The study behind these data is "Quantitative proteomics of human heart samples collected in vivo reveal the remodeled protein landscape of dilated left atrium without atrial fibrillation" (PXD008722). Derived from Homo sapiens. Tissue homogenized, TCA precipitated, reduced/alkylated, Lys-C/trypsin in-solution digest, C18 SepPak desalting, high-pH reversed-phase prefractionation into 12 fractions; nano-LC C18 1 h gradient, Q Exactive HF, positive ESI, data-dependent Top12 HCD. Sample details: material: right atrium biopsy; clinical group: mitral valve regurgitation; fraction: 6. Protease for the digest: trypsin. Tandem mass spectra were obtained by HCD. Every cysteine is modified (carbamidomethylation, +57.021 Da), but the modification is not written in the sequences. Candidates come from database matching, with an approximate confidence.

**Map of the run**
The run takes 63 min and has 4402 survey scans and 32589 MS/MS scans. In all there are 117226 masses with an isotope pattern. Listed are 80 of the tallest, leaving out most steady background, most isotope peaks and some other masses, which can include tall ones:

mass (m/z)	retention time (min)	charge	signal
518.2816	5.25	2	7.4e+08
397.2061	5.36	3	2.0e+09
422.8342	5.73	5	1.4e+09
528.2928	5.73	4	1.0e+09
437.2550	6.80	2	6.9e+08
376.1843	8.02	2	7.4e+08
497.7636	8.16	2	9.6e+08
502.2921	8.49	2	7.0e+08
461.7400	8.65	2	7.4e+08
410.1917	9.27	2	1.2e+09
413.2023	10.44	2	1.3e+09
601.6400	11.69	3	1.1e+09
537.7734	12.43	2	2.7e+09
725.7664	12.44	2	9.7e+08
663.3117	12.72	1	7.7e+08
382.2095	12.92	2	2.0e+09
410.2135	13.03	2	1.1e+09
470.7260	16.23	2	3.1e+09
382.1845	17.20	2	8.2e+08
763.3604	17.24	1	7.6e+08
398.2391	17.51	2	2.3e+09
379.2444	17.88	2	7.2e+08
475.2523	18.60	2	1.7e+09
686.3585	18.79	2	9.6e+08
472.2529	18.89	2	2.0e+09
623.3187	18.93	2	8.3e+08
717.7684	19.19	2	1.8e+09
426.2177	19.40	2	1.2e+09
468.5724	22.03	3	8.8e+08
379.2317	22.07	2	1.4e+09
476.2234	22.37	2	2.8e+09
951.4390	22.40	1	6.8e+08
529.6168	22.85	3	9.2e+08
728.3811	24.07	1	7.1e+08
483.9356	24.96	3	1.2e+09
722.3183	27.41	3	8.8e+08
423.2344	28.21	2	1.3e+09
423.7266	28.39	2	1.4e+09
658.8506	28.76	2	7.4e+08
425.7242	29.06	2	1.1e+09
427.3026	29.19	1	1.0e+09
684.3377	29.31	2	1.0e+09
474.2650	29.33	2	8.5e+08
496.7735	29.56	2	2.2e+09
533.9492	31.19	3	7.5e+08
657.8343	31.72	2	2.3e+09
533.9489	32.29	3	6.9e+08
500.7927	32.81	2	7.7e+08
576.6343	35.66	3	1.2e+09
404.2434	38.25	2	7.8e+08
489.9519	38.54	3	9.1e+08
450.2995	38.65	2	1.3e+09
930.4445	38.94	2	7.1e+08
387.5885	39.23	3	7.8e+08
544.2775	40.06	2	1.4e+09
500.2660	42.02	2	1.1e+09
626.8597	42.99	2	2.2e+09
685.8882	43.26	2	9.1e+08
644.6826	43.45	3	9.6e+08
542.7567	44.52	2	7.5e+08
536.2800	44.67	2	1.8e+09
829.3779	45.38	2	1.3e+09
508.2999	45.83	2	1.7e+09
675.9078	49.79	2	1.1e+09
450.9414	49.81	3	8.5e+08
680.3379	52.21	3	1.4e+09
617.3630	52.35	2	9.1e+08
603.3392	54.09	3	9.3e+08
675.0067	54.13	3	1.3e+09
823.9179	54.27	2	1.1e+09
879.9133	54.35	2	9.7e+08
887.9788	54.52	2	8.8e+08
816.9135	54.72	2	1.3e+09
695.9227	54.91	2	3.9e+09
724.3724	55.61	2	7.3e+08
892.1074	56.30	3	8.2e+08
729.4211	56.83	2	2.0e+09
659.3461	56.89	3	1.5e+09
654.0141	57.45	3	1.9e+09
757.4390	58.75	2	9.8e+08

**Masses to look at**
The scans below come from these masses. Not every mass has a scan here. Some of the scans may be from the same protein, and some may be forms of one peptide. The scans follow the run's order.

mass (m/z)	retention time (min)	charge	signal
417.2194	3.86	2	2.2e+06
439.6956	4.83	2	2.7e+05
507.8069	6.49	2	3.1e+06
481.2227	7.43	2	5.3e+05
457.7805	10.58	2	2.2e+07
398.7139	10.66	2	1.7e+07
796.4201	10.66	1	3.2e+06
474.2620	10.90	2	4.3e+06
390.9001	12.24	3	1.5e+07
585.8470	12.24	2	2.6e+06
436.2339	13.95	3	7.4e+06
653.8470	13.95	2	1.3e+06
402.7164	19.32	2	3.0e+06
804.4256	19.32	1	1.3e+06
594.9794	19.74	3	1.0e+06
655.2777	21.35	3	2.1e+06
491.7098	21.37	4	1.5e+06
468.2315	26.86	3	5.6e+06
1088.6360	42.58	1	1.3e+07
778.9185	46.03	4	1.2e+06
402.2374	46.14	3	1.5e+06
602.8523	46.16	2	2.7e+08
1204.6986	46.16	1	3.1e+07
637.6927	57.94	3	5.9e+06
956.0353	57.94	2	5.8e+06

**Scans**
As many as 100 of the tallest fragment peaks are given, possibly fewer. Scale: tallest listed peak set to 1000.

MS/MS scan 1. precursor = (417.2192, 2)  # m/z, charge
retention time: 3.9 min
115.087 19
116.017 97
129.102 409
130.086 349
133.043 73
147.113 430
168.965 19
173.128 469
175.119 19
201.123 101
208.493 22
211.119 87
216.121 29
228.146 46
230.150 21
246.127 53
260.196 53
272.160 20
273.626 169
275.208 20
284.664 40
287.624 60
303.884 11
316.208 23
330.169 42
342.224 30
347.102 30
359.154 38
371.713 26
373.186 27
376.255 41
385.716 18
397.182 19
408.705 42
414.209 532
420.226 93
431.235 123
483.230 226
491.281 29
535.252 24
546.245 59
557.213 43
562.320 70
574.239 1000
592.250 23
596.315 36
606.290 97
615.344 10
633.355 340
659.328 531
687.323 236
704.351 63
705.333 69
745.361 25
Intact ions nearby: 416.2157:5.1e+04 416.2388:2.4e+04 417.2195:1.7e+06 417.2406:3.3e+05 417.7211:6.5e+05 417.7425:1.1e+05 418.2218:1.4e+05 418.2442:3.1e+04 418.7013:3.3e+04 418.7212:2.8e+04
Peptide call: ARADCIK - 0.99
From: Serine/threonine-protein kinase Nek7 (NEK7, Q8TDX7)
Labelled peaks:
129.102 → y1-H2O
130.086 → y1-NH3
133.043 → C(cam) immonium
147.113 → y1
211.119 → b2-NH3
228.146 → b2
260.196 → y2
287.624 → b5++
347.102 → int(ADC)
373.186 → y6-NH3++
397.182 → b4-NH3
408.705 → precursor-NH3++
414.209 → b4
420.226 → y3
535.252 → y4
546.245 → a5
557.213 → b5-NH3
574.239 → b5
606.290 → y5
659.328 → a6
687.323 → b6
745.361 → y6-NH3
Probably co-isolated: SLAADTKK (2+), giving b2 201.123, b3 272.160, y2 275.208, y3 376.255, y4 491.281, y5 562.320, y6 633.355

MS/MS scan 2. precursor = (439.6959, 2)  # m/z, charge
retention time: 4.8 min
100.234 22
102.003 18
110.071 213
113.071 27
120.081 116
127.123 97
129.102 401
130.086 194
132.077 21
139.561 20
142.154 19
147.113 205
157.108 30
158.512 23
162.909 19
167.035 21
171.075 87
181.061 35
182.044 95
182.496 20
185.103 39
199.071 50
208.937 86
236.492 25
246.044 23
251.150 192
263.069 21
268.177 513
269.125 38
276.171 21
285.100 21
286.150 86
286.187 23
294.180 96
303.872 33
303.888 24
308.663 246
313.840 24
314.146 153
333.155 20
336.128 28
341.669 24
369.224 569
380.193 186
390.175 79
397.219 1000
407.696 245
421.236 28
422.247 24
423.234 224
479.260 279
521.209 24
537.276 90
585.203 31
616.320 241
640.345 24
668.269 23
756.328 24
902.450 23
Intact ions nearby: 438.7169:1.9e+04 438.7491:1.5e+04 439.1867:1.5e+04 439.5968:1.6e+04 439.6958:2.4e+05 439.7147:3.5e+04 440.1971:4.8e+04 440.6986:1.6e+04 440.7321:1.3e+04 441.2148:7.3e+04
Peptide call: DM(+15.99)HGQFK - 0.99
From: Protein transport protein Sec23A (SEC23A, Q15436)
Labelled peaks:
110.071 → H immonium
120.081 → F immonium
129.102 → y1-H2O
130.086 → y1-NH3
147.113 → y1
199.071 → b2-CH4SO
263.069 → b2
276.171 → y2-H2O
294.180 → y2
308.663 → y5++
333.155 → int(GQF)
336.128 → b3-CH4SO
407.696 → precursor-CH4SO++
479.260 → y4
521.209 → b5-CH4SO
585.203 → b5
616.320 → y5

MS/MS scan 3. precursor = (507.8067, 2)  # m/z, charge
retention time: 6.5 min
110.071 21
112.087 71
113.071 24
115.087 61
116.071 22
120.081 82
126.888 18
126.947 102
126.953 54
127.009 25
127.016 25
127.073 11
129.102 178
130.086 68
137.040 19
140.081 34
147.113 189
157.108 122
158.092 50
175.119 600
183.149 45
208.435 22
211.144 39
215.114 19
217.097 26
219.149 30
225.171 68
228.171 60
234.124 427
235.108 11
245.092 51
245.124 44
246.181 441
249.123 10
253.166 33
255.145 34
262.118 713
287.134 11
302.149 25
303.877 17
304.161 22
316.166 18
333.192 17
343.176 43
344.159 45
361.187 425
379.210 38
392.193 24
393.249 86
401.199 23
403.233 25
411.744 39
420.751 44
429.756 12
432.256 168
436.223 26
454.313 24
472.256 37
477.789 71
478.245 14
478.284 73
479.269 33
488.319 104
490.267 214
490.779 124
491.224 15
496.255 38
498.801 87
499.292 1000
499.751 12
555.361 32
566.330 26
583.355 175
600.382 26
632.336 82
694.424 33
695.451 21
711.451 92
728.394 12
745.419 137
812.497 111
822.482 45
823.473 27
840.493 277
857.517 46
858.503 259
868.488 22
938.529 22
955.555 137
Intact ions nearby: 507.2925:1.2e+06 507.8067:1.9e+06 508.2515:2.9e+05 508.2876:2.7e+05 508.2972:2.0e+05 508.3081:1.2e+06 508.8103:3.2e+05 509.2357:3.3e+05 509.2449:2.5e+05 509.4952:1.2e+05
Peptide call: RLLAEKER - 0.99
From: Prelamin-A/C (LMNA, P02545)
Labelled peaks:
112.087 → R-NH3 immonium
157.108 → y1-H2O
158.092 → y1-NH3
175.119 → y1
219.149 → b4-NH3++
253.166 → b2-NH3
287.134 → y2-NH3
304.161 → y2
411.744 → b7-H2O++
420.751 → b7++
429.756 → y7++
432.256 → y3
454.313 → b4
498.801 → precursor-H2O++
499.292 → precursor-NH3++
555.361 → a5
566.330 → b5-NH3
583.355 → b5
632.336 → y5
694.424 → b6-NH3
711.451 → b6
728.394 → y6-NH3
745.419 → y6
812.497 → a7
822.482 → b7-H2O
823.473 → b7-NH3
840.493 → b7
858.503 → y7

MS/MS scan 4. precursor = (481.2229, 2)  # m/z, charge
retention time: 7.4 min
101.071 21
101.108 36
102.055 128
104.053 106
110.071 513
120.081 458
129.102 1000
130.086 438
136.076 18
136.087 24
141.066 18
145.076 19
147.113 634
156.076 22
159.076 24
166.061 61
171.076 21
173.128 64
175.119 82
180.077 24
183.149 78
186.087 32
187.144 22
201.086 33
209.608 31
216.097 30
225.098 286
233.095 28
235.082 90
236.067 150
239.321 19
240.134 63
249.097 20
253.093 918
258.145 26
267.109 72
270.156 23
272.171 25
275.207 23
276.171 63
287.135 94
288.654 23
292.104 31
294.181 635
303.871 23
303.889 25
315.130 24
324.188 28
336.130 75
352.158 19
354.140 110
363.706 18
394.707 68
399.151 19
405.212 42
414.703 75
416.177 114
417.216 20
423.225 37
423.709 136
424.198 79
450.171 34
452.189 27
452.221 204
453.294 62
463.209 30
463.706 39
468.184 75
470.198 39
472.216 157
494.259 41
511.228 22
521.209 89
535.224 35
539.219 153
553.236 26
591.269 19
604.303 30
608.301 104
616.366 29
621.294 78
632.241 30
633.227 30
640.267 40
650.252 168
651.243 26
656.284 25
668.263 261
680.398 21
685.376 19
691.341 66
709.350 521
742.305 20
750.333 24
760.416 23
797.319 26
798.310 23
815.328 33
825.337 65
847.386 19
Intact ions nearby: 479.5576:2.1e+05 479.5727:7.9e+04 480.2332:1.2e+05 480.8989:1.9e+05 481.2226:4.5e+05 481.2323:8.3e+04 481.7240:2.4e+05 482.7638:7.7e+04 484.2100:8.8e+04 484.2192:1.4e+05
Peptide call: DHTNAQ(+0.98)FK - 0.99
From: NADH dehydrogenase [ubiquinone] iron-sulfur protein 3, mitochondrial (NDUFS3, O75489)
Labelled peaks:
101.108 → K immonium
110.071 → H immonium
120.081 → F immonium
129.102 → y1-H2O
130.086 → y1-NH3
147.113 → y1
186.087 → int(NA)
201.086 → int(AQ(+0.98))
216.097 → int(TN)
225.098 → a2
235.082 → b2-H2O
253.093 → b2
276.171 → y2-H2O
287.135 → int(TNA)
294.181 → y2
315.130 → int(NAQ(+0.98))
336.130 → b3-H2O
354.140 → b3
405.212 → y3-H2O
414.703 → y7-H2O++
416.177 → int(TNAQ(+0.98))
423.225 → y3
423.709 → y7++
450.171 → b4-H2O
468.184 → b4
472.216 → precursor-H2O++
494.259 → y4
511.228 → a5
521.209 → b5-H2O
539.219 → b5
608.301 → y5
640.267 → a6
650.252 → b6-H2O
651.243 → b6-NH3
668.263 → b6
691.341 → y6-H2O
709.350 → y6
797.319 → b7-H2O
798.310 → b7-NH3
815.328 → b7

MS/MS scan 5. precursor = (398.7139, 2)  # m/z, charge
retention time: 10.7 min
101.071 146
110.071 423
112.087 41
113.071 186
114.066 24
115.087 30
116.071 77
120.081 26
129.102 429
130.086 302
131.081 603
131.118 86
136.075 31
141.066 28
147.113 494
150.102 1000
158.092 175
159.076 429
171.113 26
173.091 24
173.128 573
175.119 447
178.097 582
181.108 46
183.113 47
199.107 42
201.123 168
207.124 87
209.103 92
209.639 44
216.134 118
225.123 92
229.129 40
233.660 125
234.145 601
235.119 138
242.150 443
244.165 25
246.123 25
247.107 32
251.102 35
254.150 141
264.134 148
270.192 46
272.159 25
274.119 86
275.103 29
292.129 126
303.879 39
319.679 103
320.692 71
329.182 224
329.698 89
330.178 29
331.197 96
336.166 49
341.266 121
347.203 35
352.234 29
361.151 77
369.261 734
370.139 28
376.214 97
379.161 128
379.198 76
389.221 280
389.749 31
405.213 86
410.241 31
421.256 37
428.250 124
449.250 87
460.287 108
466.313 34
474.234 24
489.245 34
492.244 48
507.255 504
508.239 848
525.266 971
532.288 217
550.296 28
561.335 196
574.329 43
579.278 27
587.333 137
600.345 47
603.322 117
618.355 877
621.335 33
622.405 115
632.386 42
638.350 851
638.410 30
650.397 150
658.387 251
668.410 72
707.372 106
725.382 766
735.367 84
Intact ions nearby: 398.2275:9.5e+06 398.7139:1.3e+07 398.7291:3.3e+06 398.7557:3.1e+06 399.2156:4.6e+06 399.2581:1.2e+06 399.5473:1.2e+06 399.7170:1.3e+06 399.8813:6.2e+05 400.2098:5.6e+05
Peptide call: ASIQYSK - 0.98
From: ADP-ribosyl cyclase/cyclic ADP-ribose hydrolase 2 (BST1, Q10588)
Labelled peaks:
101.071 → Q immonium
129.102 → y1-H2O
130.086 → y1-NH3
131.081 → a2
136.075 → Y immonium
141.066 → b2-H2O
147.113 → y1
159.076 → b2
216.134 → y2-H2O
234.145 → y2
244.165 → a3
254.150 → b3-H2O
272.159 → b3
319.679 → y5++
329.182 → int(SIQ)
361.151 → int(QYS-H2O)
379.161 → int(QYS)
379.198 → y3-H2O
405.213 → int(IQY)
492.244 → int(SIQY)
507.255 → y4-H2O
508.239 → y4-NH3
525.266 → y4
638.350 → y5
707.372 → y6-H2O
725.382 → y6
Probably co-isolated: RLVPPSK (2+), giving b2 270.192, y3 331.197, b3 369.261, y4 428.250, b4 466.313, b6 650.397

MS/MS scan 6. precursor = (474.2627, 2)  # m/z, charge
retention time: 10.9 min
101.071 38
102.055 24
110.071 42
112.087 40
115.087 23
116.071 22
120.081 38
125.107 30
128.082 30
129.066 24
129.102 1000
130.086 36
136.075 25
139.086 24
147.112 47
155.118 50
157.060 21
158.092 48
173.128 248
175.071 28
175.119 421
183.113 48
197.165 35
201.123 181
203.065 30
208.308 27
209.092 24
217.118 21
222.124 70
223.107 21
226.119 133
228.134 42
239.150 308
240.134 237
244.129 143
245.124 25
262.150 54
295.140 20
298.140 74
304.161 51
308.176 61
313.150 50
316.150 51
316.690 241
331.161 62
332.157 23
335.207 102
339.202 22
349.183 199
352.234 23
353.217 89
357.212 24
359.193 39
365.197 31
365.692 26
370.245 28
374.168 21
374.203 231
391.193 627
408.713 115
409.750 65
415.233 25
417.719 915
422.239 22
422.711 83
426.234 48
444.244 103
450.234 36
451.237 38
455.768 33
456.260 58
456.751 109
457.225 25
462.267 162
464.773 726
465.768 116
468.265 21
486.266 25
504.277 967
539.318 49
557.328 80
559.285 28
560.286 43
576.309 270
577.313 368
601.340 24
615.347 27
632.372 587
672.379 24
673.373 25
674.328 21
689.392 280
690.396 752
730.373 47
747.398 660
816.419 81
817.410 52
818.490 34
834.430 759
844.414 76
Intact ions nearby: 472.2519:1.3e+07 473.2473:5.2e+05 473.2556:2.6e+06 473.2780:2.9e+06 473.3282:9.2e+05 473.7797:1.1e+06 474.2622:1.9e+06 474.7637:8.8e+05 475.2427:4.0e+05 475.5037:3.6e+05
Peptide call: LSDKLSER - 0.99
From: Mitochondrial intermediate peptidase (MIPEP, Q99797)
Labelled peaks:
102.055 → E immonium
112.087 → R-NH3 immonium
158.092 → y1-NH3
173.128 → a2
175.071 → int(SD-CO)
175.119 → y1
183.113 → b2-H2O
201.123 → b2
203.065 → int(SD)
244.129 → y4-NH3++
298.140 → b3-H2O
304.161 → y2
308.176 → y5-NH3++
313.150 → int(SDK-H2O)
316.150 → b3
316.690 → y5++
331.161 → int(SDK)
357.212 → int(DKL)
365.197 → y6-H2O++
365.692 → y6-NH3++
374.168 → y3-NH3
374.203 → y6++
391.193 → y3
408.713 → y7-H2O++
417.719 → y7++
426.234 → b4-H2O
444.244 → b4
486.266 → y4-H2O
504.277 → y4
539.318 → b5-H2O
557.328 → b5
615.347 → y5-NH3
632.372 → y5
730.373 → y6-NH3
747.398 → y6
816.419 → y7-H2O
817.410 → y7-NH3
834.430 → y7
Probably co-isolated: QKLNLSSR (2+), giving y2 262.150, y3 349.183, b3 370.245, y4 462.267, y5 576.309, y6 689.392

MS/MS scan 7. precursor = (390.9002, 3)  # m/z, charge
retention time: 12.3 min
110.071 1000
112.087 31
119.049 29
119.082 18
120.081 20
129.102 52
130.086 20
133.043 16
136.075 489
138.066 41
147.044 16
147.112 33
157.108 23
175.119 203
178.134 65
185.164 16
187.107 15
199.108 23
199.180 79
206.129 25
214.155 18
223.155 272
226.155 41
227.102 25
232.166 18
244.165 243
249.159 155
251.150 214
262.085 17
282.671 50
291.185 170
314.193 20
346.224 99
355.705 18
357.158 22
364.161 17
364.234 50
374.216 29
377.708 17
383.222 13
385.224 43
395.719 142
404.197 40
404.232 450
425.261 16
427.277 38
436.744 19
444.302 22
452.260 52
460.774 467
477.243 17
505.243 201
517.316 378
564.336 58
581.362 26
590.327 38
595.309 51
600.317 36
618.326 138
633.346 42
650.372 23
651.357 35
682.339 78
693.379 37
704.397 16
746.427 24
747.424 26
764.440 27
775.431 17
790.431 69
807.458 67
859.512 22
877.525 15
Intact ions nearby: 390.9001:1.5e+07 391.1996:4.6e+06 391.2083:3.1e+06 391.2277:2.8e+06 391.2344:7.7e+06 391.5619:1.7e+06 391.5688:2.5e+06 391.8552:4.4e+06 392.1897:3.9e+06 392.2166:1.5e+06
Peptide call: HLLPEHIRR - 0.99
From: Mitochondrial intermediate peptidase (MIPEP, Q99797)
Labelled peaks:
110.071 → H immonium
112.087 → R-NH3 immonium
157.108 → y1-H2O
175.119 → y1
199.108 → int(PE-CO)
223.155 → a2
227.102 → int(PE)
251.150 → b2
282.671 → y4-NH3++
291.185 → y4++
314.193 → y2-NH3
346.224 → b3-H2O
355.705 → y5++
364.161 → int(PEH)
364.234 → b3
385.224 → precursor-NH3+++
395.719 → y6-NH3++
404.232 → y6++
427.277 → y3-NH3
444.302 → y3
452.260 → y7-NH3++
460.774 → y7++
477.243 → int(LPEH)
517.316 → y8++
564.336 → y4-NH3
581.362 → y4
590.327 → b5
633.346 → int(PEHIR)
693.379 → y5-NH3
790.431 → y6-NH3
807.458 → y6

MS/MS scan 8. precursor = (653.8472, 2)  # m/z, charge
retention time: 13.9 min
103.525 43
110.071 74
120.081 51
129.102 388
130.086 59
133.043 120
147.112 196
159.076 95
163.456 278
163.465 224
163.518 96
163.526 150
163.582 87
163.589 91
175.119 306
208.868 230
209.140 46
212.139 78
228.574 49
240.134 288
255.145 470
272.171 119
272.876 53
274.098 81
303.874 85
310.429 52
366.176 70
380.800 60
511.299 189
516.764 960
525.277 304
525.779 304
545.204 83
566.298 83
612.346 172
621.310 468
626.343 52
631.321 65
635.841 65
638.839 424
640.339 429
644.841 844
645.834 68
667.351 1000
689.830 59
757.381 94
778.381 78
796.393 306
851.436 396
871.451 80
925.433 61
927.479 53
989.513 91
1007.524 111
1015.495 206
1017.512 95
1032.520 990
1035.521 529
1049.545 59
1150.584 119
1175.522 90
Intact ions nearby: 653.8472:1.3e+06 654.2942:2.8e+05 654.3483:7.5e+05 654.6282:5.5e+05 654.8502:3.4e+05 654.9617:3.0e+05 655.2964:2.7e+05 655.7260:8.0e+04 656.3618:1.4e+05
Peptide call: ASVPREPGGPSPR - 0.99
From: Phosphoribosylformylglycinamidine synthase (PFAS, O15067)
Labelled peaks:
159.076 → b2
175.119 → y1
240.134 → b3-H2O
255.145 → y2-NH3
272.171 → y2
511.299 → b5
516.764 → y10-NH3++
525.277 → y10++
525.779 → y10++ 13C
566.298 → y11-NH3++
612.346 → a6
640.339 → b6
644.841 → precursor-H2O++
667.351 → y7
778.381 → y8-H2O
796.393 → y8
851.436 → b9
1007.524 → a11
1017.512 → b11-H2O
1032.520 → y10-NH3
1035.521 → b11
1049.545 → y10

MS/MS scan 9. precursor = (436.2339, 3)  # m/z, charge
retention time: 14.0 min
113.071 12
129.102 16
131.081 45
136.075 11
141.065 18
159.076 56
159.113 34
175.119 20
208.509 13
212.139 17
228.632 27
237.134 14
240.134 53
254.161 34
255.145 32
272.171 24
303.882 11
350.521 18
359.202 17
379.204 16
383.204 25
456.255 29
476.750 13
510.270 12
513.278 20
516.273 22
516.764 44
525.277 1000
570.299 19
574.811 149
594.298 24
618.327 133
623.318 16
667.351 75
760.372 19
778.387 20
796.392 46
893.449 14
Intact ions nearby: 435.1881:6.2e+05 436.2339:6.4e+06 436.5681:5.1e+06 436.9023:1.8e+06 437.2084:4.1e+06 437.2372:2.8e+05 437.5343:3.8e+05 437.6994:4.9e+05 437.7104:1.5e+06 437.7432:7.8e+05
The same neutral mass as scan 8, at another charge and at about the same time. The peaks in common include scan 8's b2, y1, y2, y7, y8 and y10++.
Peptide call: ASVPREPGGPSPR - 0.99
From: Phosphoribosylformylglycinamidine synthase (PFAS, O15067)
Labelled peaks:
131.081 → a2
141.065 → b2-H2O
159.076 → b2
175.119 → y1
228.632 → y4++
240.134 → b3-H2O
254.161 → y2-H2O
255.145 → y2-NH3
272.171 → y2
350.521 → y10+++
359.202 → y3
383.204 → int(PRE)
456.255 → y4
476.750 → y9++
513.278 → y5
516.273 → y10-H2O++
516.764 → y10-NH3++
525.277 → y10++
570.299 → y6
574.811 → y11++
594.298 → int(PREPGG)
618.327 → y12++
623.318 → b6-NH3
667.351 → y7
778.387 → y8-H2O
796.392 → y8

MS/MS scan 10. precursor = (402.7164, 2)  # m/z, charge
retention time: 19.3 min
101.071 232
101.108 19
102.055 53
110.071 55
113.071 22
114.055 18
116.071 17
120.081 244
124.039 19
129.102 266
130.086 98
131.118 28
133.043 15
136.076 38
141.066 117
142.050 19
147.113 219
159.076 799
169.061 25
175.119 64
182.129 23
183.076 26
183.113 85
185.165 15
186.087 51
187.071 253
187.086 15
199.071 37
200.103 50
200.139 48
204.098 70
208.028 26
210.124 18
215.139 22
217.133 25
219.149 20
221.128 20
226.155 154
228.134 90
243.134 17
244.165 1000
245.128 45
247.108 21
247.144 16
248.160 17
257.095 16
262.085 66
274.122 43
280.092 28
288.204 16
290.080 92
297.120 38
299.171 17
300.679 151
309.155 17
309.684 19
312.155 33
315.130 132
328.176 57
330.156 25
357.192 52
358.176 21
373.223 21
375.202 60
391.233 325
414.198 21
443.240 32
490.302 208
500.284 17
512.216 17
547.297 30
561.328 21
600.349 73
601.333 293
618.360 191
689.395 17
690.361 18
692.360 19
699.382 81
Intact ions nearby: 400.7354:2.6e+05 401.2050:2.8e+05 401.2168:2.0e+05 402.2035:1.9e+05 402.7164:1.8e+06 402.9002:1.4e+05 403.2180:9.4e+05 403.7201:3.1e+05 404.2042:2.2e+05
Peptide call: DAQVFPK - 0.99
From: Pyridine nucleotide-disulfide oxidoreductase domain-containing protein 2 (PYROXD2, Q8N2H3)
Labelled peaks:
101.071 → Q immonium
101.108 → K immonium
120.081 → F immonium
129.102 → y1-H2O
130.086 → y1-NH3
147.113 → y1
159.076 → a2
169.061 → b2-H2O
187.071 → b2
200.103 → int(AQ)
200.139 → int(QV-CO)
217.133 → int(FP-CO)
219.149 → int(VF-CO)
226.155 → y2-H2O
228.134 → int(QV)
244.165 → y2
245.128 → int(FP)
247.144 → int(VF)
297.120 → b3-H2O
299.171 → int(AQV)
309.684 → y5++
315.130 → b3
373.223 → y3-H2O
375.202 → int(QVF)
391.233 → y3
414.198 → b4
490.302 → y4
601.333 → y5-NH3
618.360 → y5
689.395 → y6

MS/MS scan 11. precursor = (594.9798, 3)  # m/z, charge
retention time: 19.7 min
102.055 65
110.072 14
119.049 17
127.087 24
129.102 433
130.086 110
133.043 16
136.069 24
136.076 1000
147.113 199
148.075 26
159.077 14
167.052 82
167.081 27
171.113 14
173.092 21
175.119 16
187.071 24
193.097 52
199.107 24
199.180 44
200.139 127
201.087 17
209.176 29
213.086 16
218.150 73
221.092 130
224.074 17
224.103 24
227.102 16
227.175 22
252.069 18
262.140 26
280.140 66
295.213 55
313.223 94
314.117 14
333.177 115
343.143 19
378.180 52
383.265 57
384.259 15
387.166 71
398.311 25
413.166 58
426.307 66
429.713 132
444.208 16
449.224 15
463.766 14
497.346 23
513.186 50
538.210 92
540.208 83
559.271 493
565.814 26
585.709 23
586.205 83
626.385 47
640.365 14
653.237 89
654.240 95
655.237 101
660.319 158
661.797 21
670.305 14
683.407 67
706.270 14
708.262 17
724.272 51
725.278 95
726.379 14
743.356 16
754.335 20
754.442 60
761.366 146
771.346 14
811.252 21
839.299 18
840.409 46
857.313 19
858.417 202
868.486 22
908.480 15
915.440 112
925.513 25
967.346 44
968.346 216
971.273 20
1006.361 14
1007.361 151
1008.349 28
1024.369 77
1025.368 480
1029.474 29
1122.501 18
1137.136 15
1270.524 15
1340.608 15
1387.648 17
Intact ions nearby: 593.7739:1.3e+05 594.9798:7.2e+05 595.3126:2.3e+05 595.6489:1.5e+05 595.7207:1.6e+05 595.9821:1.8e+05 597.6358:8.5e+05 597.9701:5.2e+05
Peptide call: AKIIAEGANGPTTPEADK - 0.99
From: Glutamate dehydrogenase 1, mitochondrial (GLUD1, P00367) (or a close relative)
Labelled peaks:
102.055 → E immonium
129.102 → y1-H2O
130.086 → y1-NH3
147.113 → y1
200.139 → b2
262.140 → y2
280.140 → y5++
295.213 → b3-H2O
313.223 → b3
333.177 → y3
398.311 → a4
413.166 → int(PEAD)
426.307 → b4
429.713 → y8++
444.208 → y4-H2O
449.224 → y9-H2O++
497.346 → b5
559.271 → y5
626.385 → b6
660.319 → y6
670.305 → y14-H2O++
683.407 → b7
743.356 → y7-H2O
754.442 → b8
761.366 → y7
840.409 → y8-H2O
858.417 → y8
868.486 → b9
908.480 → b10-NH3
915.440 → y9
925.513 → b10
1029.474 → y10
1340.608 → y14-NH3

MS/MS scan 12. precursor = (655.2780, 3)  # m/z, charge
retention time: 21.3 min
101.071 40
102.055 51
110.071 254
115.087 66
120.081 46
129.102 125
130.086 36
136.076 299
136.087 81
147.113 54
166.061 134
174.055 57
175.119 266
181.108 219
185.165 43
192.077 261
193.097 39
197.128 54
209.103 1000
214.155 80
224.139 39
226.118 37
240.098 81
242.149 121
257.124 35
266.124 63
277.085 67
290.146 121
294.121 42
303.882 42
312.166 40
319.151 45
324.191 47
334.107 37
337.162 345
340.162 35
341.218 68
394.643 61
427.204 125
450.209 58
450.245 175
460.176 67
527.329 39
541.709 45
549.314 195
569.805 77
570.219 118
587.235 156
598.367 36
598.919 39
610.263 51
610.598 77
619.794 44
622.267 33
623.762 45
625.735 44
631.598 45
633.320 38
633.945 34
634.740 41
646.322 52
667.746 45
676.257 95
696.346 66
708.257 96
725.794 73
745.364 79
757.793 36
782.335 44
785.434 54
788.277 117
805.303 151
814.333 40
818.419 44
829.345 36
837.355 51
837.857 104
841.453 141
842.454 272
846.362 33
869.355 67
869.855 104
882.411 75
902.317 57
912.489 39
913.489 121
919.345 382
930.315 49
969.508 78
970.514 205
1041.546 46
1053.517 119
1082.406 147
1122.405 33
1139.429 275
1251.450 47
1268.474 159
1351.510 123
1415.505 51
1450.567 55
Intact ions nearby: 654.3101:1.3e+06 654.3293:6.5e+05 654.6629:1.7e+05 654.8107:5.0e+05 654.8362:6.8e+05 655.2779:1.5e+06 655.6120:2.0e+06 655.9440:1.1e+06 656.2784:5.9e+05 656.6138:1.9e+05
Peptide call: AHQLVM(+15.99)EGYNW(+31.99)CHDR - 0.90
From: Serine/threonine-protein phosphatase 2A catalytic subunit alpha isoform (PPP2CA, P67775) (or a close relative)
Labelled peaks:
101.071 → Q immonium
102.055 → E immonium
110.071 → H immonium
136.076 → Y immonium
175.119 → y1
181.108 → a2
209.103 → b2
214.155 → int(QL-CO)
242.149 → int(QL)
266.124 → int(HQ)
277.085 → int(M(+15.99)E)
290.146 → y2
294.121 → y4++
319.151 → b3-H2O
334.107 → int(M(+15.99)EG)
337.162 → b3
340.162 → b6-NH3++
341.218 → int(QLV)
394.643 → y5-NH3++
427.204 → y3
450.245 → b4
460.176 → y6++
541.709 → y7++
549.314 → b5
570.219 → y8++
587.235 → y4
625.735 → y9-H2O++
631.598 → y14+++
633.945 → precursor-CH4SO+++
634.740 → y9++
676.257 → y10-CH4SO++
696.346 → b6
708.257 → y10++
725.794 → y11-CH4SO++
757.793 → y11++
782.335 → y12-CH4SO++
788.277 → y5-NH3
805.303 → y5
814.333 → y12++
818.419 → b8-CH4SO
869.355 → y13-H2O++
869.855 → y13-NH3++
882.411 → b8
902.317 → y6-NH3
919.345 → y6
1082.406 → y7
1122.405 → y8-NH3
1139.429 → y8
1251.450 → y9-NH3
1268.474 → y9
1351.510 → y10-CH4SO
1415.505 → y10

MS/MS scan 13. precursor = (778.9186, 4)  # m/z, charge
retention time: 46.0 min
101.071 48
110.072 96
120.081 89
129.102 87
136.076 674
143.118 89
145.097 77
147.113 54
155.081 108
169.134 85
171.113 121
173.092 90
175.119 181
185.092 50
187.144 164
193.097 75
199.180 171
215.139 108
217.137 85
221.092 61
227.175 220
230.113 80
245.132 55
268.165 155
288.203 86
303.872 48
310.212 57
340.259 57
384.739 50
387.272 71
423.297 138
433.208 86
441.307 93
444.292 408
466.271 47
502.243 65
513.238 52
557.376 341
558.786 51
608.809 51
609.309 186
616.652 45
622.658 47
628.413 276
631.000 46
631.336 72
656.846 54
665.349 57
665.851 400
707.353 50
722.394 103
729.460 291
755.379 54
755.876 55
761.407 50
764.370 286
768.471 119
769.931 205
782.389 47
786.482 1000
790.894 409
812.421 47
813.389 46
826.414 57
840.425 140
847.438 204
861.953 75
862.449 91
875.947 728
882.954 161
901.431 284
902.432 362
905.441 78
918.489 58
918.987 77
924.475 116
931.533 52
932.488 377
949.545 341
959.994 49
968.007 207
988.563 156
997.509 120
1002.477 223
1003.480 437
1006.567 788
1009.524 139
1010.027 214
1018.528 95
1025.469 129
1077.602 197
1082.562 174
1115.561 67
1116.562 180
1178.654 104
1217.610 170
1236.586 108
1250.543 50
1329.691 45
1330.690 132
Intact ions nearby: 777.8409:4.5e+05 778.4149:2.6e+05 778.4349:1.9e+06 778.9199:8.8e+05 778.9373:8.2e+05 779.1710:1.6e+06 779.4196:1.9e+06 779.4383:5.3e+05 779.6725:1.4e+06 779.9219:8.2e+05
Peptide call: VAPSGGKVTVLTHCNTGALATAGYGTALGVIR - 0.99
From: Methylthioribose-1-phosphate isomerase (MRI1, Q9BV20)
Labelled peaks:
110.072 → H immonium
136.076 → Y immonium
143.118 → a2
145.097 → int(AT-CO)
155.081 → int(AT-H2O)
171.113 → b2
173.092 → int(AT)
175.119 → y1
185.092 → int(PS)
187.144 → int(LT-CO)
193.097 → int(GY-CO)
215.139 → int(LT)
221.092 → int(GY)
230.113 → int(TGA)
268.165 → b3
288.203 → y2
384.739 → y8-H2O++
387.272 → y3
444.292 → y4
466.271 → y9-H2O++
557.376 → y5
628.413 → y6
729.460 → y7
768.471 → y8-H2O
786.482 → y8
840.425 → b17++
875.947 → b18++
924.475 → y19-H2O++
931.533 → y9-H2O
932.488 → b19++
949.545 → y9
968.007 → b20++
988.563 → y10-H2O
1006.567 → y10
1009.524 → b21-H2O++
1010.027 → b21-NH3++
1018.528 → b21++
1077.602 → y11
1082.562 → b23++
1178.654 → y12
Probably co-isolated: LILTLTHGTAVCTR (2+), giving b2 227.175, b3 340.259, b4 441.307, y6 707.353, y7 764.370, y8 901.431, y9 1002.477, y10 1115.561, y12 1329.691

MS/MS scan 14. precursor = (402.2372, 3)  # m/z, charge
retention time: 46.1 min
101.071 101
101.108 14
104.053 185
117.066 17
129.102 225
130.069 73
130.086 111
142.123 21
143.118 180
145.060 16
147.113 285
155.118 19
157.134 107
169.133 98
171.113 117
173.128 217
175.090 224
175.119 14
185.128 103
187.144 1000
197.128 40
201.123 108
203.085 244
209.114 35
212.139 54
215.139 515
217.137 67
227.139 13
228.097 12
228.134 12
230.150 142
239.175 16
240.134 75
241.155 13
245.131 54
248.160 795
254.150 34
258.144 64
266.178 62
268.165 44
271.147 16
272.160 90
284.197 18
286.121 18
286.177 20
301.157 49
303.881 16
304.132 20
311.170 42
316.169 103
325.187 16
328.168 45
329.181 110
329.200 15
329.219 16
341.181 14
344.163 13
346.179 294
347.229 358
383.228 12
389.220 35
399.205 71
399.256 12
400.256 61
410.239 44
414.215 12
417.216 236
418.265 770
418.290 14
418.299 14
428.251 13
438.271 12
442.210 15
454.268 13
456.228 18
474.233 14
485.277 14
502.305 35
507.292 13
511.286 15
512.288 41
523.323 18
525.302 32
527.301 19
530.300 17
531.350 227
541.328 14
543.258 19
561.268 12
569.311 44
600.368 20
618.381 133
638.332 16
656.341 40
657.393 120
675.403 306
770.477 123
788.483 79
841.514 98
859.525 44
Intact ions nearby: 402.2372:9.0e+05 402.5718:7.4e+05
Peptide call: TLMALGSLAVTK - 0.99
From: Transgelin (TAGLN, Q01995)
Labelled peaks:
101.108 → K immonium
104.053 → M immonium
117.066 → int(GS-CO)
129.102 → y1-H2O
130.086 → y1-NH3
143.118 → int(LG-CO)
145.060 → int(GS)
147.113 → y1
157.134 → int(AL-CO)
171.113 → int(LG)
175.090 → int(MA-CO)
185.128 → int(AL)
187.144 → a2
197.128 → b2-H2O
201.123 → y4-NH3++
203.085 → int(MA)
215.139 → b2
217.137 → int(LM-CO)
230.150 → y2-H2O
240.134 → int(LGS-H2O)
245.131 → int(LM)
248.160 → y2
254.150 → int(SLA-H2O)
258.144 → int(LGS)
266.178 → y5++
272.160 → int(SLA)
284.197 → int(LAV)
316.169 → int(LMA)
328.168 → b3-H2O
329.181 → int(ALGS)
329.200 → y7-H2O++
329.219 → y3-H2O
346.179 → b3
347.229 → y3
389.220 → a4
399.205 → b4-H2O
400.256 → y4-H2O
417.216 → b4
418.265 → y4
502.305 → a5
512.288 → b5-H2O
530.300 → b5
531.350 → y5
569.311 → b6-H2O
600.368 → y6-H2O
618.381 → y6
656.341 → b7-H2O
657.393 → y7-H2O
675.403 → y7
770.477 → y8-H2O
788.483 → y8
841.514 → y9-H2O
859.525 → y9

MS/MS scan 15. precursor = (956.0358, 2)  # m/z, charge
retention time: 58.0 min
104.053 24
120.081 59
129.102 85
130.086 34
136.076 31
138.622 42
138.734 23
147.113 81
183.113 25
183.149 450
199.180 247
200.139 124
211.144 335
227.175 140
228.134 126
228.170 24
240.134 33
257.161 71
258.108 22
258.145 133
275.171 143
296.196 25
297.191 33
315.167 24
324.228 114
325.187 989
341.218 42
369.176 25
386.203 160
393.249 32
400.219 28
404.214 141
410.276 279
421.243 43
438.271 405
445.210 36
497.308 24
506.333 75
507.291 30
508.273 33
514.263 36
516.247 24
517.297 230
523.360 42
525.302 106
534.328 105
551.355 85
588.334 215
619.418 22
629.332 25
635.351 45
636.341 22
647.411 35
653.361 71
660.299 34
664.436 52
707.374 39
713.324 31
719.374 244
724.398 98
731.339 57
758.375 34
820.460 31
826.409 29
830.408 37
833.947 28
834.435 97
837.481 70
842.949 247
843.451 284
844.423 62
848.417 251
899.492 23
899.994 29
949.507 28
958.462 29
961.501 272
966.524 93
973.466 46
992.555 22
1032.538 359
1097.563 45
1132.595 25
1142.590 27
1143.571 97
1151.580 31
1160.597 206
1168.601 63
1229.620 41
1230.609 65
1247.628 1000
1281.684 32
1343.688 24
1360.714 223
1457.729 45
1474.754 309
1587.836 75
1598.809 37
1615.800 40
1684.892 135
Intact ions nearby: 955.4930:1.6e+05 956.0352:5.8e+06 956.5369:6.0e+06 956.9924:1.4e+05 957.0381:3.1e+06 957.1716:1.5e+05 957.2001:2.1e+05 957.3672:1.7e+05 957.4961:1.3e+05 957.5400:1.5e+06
Peptide call: LLPLNISQALEMALEQK - 0.99
From: Integrin beta-1-binding protein 2 (ITGB1BP2, Q9UKP3)
Labelled peaks:
104.053 → M immonium
129.102 → y1-H2O
130.086 → y1-NH3
147.113 → y1
183.149 → int(LP-CO)
199.180 → a2
200.139 → int(LN-CO)
211.144 → int(LP)
227.175 → b2
228.134 → int(LN)
257.161 → y2-H2O
258.108 → int(EQ)
258.145 → y2-NH3
275.171 → y2
315.167 → int(NIS)
324.228 → b3
325.187 → int(PLN)
341.218 → int(LNI)
386.203 → y3-H2O
400.219 → int(ISQA)
404.214 → y3
438.271 → int(LPLN)
445.210 → int(ALEM)
517.297 → y4
523.360 → a5
525.302 → int(PLNIS)
534.328 → b5-NH3
551.355 → b5
588.334 → y5
647.411 → b6-NH3
653.361 → int(PLNISQ)
664.436 → b6
719.374 → y6
830.408 → y7-H2O
833.947 → y15-H2O++
834.435 → y15-NH3++
842.949 → y15++
843.451 → y15++ 13C
848.417 → y7
899.492 → y16++
899.994 → y16++ 13C
961.501 → y8
1032.538 → y9
1142.590 → y10-H2O
1143.571 → y10-NH3
1160.597 → y10
1229.620 → y11-H2O
1230.609 → y11-NH3
1247.628 → y11
1343.688 → y12-NH3
1360.714 → y12
1457.729 → y13-NH3
1474.754 → y13
1587.836 → y14
1684.892 → y15

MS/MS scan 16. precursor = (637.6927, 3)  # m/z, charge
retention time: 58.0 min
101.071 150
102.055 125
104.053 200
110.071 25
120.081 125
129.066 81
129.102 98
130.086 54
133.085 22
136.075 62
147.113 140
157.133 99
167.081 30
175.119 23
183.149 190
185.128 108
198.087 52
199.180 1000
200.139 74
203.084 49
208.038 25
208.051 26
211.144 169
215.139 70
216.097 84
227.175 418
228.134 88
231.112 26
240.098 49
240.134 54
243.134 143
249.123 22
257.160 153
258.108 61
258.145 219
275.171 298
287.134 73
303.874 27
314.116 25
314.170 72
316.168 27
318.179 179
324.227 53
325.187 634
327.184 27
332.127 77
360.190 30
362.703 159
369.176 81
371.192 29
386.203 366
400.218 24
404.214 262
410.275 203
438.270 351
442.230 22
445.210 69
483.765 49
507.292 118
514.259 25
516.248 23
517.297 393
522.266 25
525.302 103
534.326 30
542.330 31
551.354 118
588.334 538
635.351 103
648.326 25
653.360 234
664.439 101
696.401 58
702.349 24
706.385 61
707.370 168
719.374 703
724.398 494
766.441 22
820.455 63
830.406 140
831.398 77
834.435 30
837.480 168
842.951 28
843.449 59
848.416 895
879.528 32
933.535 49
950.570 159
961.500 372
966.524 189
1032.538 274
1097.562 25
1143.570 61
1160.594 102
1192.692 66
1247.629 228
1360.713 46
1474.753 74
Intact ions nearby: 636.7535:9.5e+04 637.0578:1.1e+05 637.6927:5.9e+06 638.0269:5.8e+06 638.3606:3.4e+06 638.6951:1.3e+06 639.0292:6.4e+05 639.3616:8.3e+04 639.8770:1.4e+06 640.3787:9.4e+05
The same neutral mass as scan 15, at another charge and at about the same time. Recurring here: that scan's y7, y8, y9, y10, y11, y12, y13 and y15++.
Peptide call: LLPLNISQALEMALEQK - 0.99
From: Integrin beta-1-binding protein 2 (ITGB1BP2, Q9UKP3)
Labelled peaks:
101.071 → Q immonium
102.055 → E immonium
104.053 → M immonium
129.102 → y1-H2O
130.086 → y1-NH3
147.113 → y1
157.133 → int(AL-CO)
183.149 → int(LP-CO)
185.128 → int(AL)
198.087 → int(SQ-H2O)
199.180 → a2
200.139 → int(LN-CO)
203.084 → int(MA)
211.144 → int(LP)
215.139 → int(LE-CO)
216.097 → int(SQ)
227.175 → b2
228.134 → int(LN)
240.098 → int(EQ-H2O)
243.134 → int(LE)
257.160 → y2-H2O
258.108 → int(EQ)
258.145 → y2-NH3
275.171 → y2
287.134 → int(SQA)
314.116 → int(EMA-H2O)
314.170 → int(ALE)
316.168 → int(MAL)
324.227 → b3
325.187 → int(PLN)
332.127 → int(EMA)
360.190 → y6++
371.192 → int(LEQ)
386.203 → y3-H2O
400.218 → int(ISQA)
404.214 → y3
438.270 → int(LPLN)
442.230 → int(QALE)
445.210 → int(ALEM)
517.297 → y4
525.302 → int(PLNIS)
534.326 → b5-NH3
551.354 → b5
588.334 → y5
653.360 → int(PLNISQ)
664.439 → b6
702.349 → y6-NH3
719.374 → y6
830.406 → y7-H2O
831.398 → y7-NH3
834.435 → y15-NH3++
842.951 → y15++
848.416 → y7
879.528 → b8
933.535 → b9-NH3
950.570 → b9
961.500 → y8
1032.538 → y9
1143.570 → y10-NH3
1160.594 → y10
1192.692 → b11
1247.629 → y11
1360.713 → y12
1474.753 → y13

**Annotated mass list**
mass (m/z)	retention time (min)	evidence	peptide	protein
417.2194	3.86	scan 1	ARADCIK	NEK7
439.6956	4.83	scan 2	DM(+15.99)HGQFK	SEC23A
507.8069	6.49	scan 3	RLLAEKER	LMNA
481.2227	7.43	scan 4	DHTNAQ(+0.98)FK	NDUFS3
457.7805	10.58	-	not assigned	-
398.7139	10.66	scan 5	ASIQYSK	BST1
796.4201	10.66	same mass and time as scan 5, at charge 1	ASIQYSK	BST1
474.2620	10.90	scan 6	LSDKLSER	MIPEP
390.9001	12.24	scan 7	HLLPEHIRR	MIPEP
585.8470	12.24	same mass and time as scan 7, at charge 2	HLLPEHIRR	MIPEP
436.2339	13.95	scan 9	ASVPREPGGPSPR	PFAS
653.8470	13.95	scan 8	ASVPREPGGPSPR	PFAS
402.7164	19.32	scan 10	DAQVFPK	PYROXD2
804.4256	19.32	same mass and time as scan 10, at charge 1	DAQVFPK	PYROXD2
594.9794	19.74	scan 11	AKIIAEGANGPTTPEADK	GLUD1 (or a close relative)
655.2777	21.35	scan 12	AHQLVM(+15.99)EGYNW(+31.99)CHDR	PPP2CA (or a close relative)
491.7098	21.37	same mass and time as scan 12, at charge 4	AHQLVM(+15.99)EGYNW(+31.99)CHDR	PPP2CA (or a close relative)
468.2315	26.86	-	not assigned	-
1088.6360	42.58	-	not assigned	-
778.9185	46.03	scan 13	VAPSGGKVTVLTHCNTGALATAGYGTALGVIR	MRI1
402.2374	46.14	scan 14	TLMALGSLAVTK	TAGLN
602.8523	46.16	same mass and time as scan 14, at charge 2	TLMALGSLAVTK	TAGLN
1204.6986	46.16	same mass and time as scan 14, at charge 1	TLMALGSLAVTK	TAGLN
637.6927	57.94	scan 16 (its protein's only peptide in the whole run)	LLPLNISQALEMALEQK	ITGB1BP2 (rests on one peptide)
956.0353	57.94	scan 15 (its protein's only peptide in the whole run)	LLPLNISQALEMALEQK	ITGB1BP2 (rests on one peptide)

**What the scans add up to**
- Scans 6 and 7: 2 peptides of Mitochondrial intermediate peptidase (MIPEP, Q99797). These scans cover residues 232-240 and 324-331 of its 713 residues.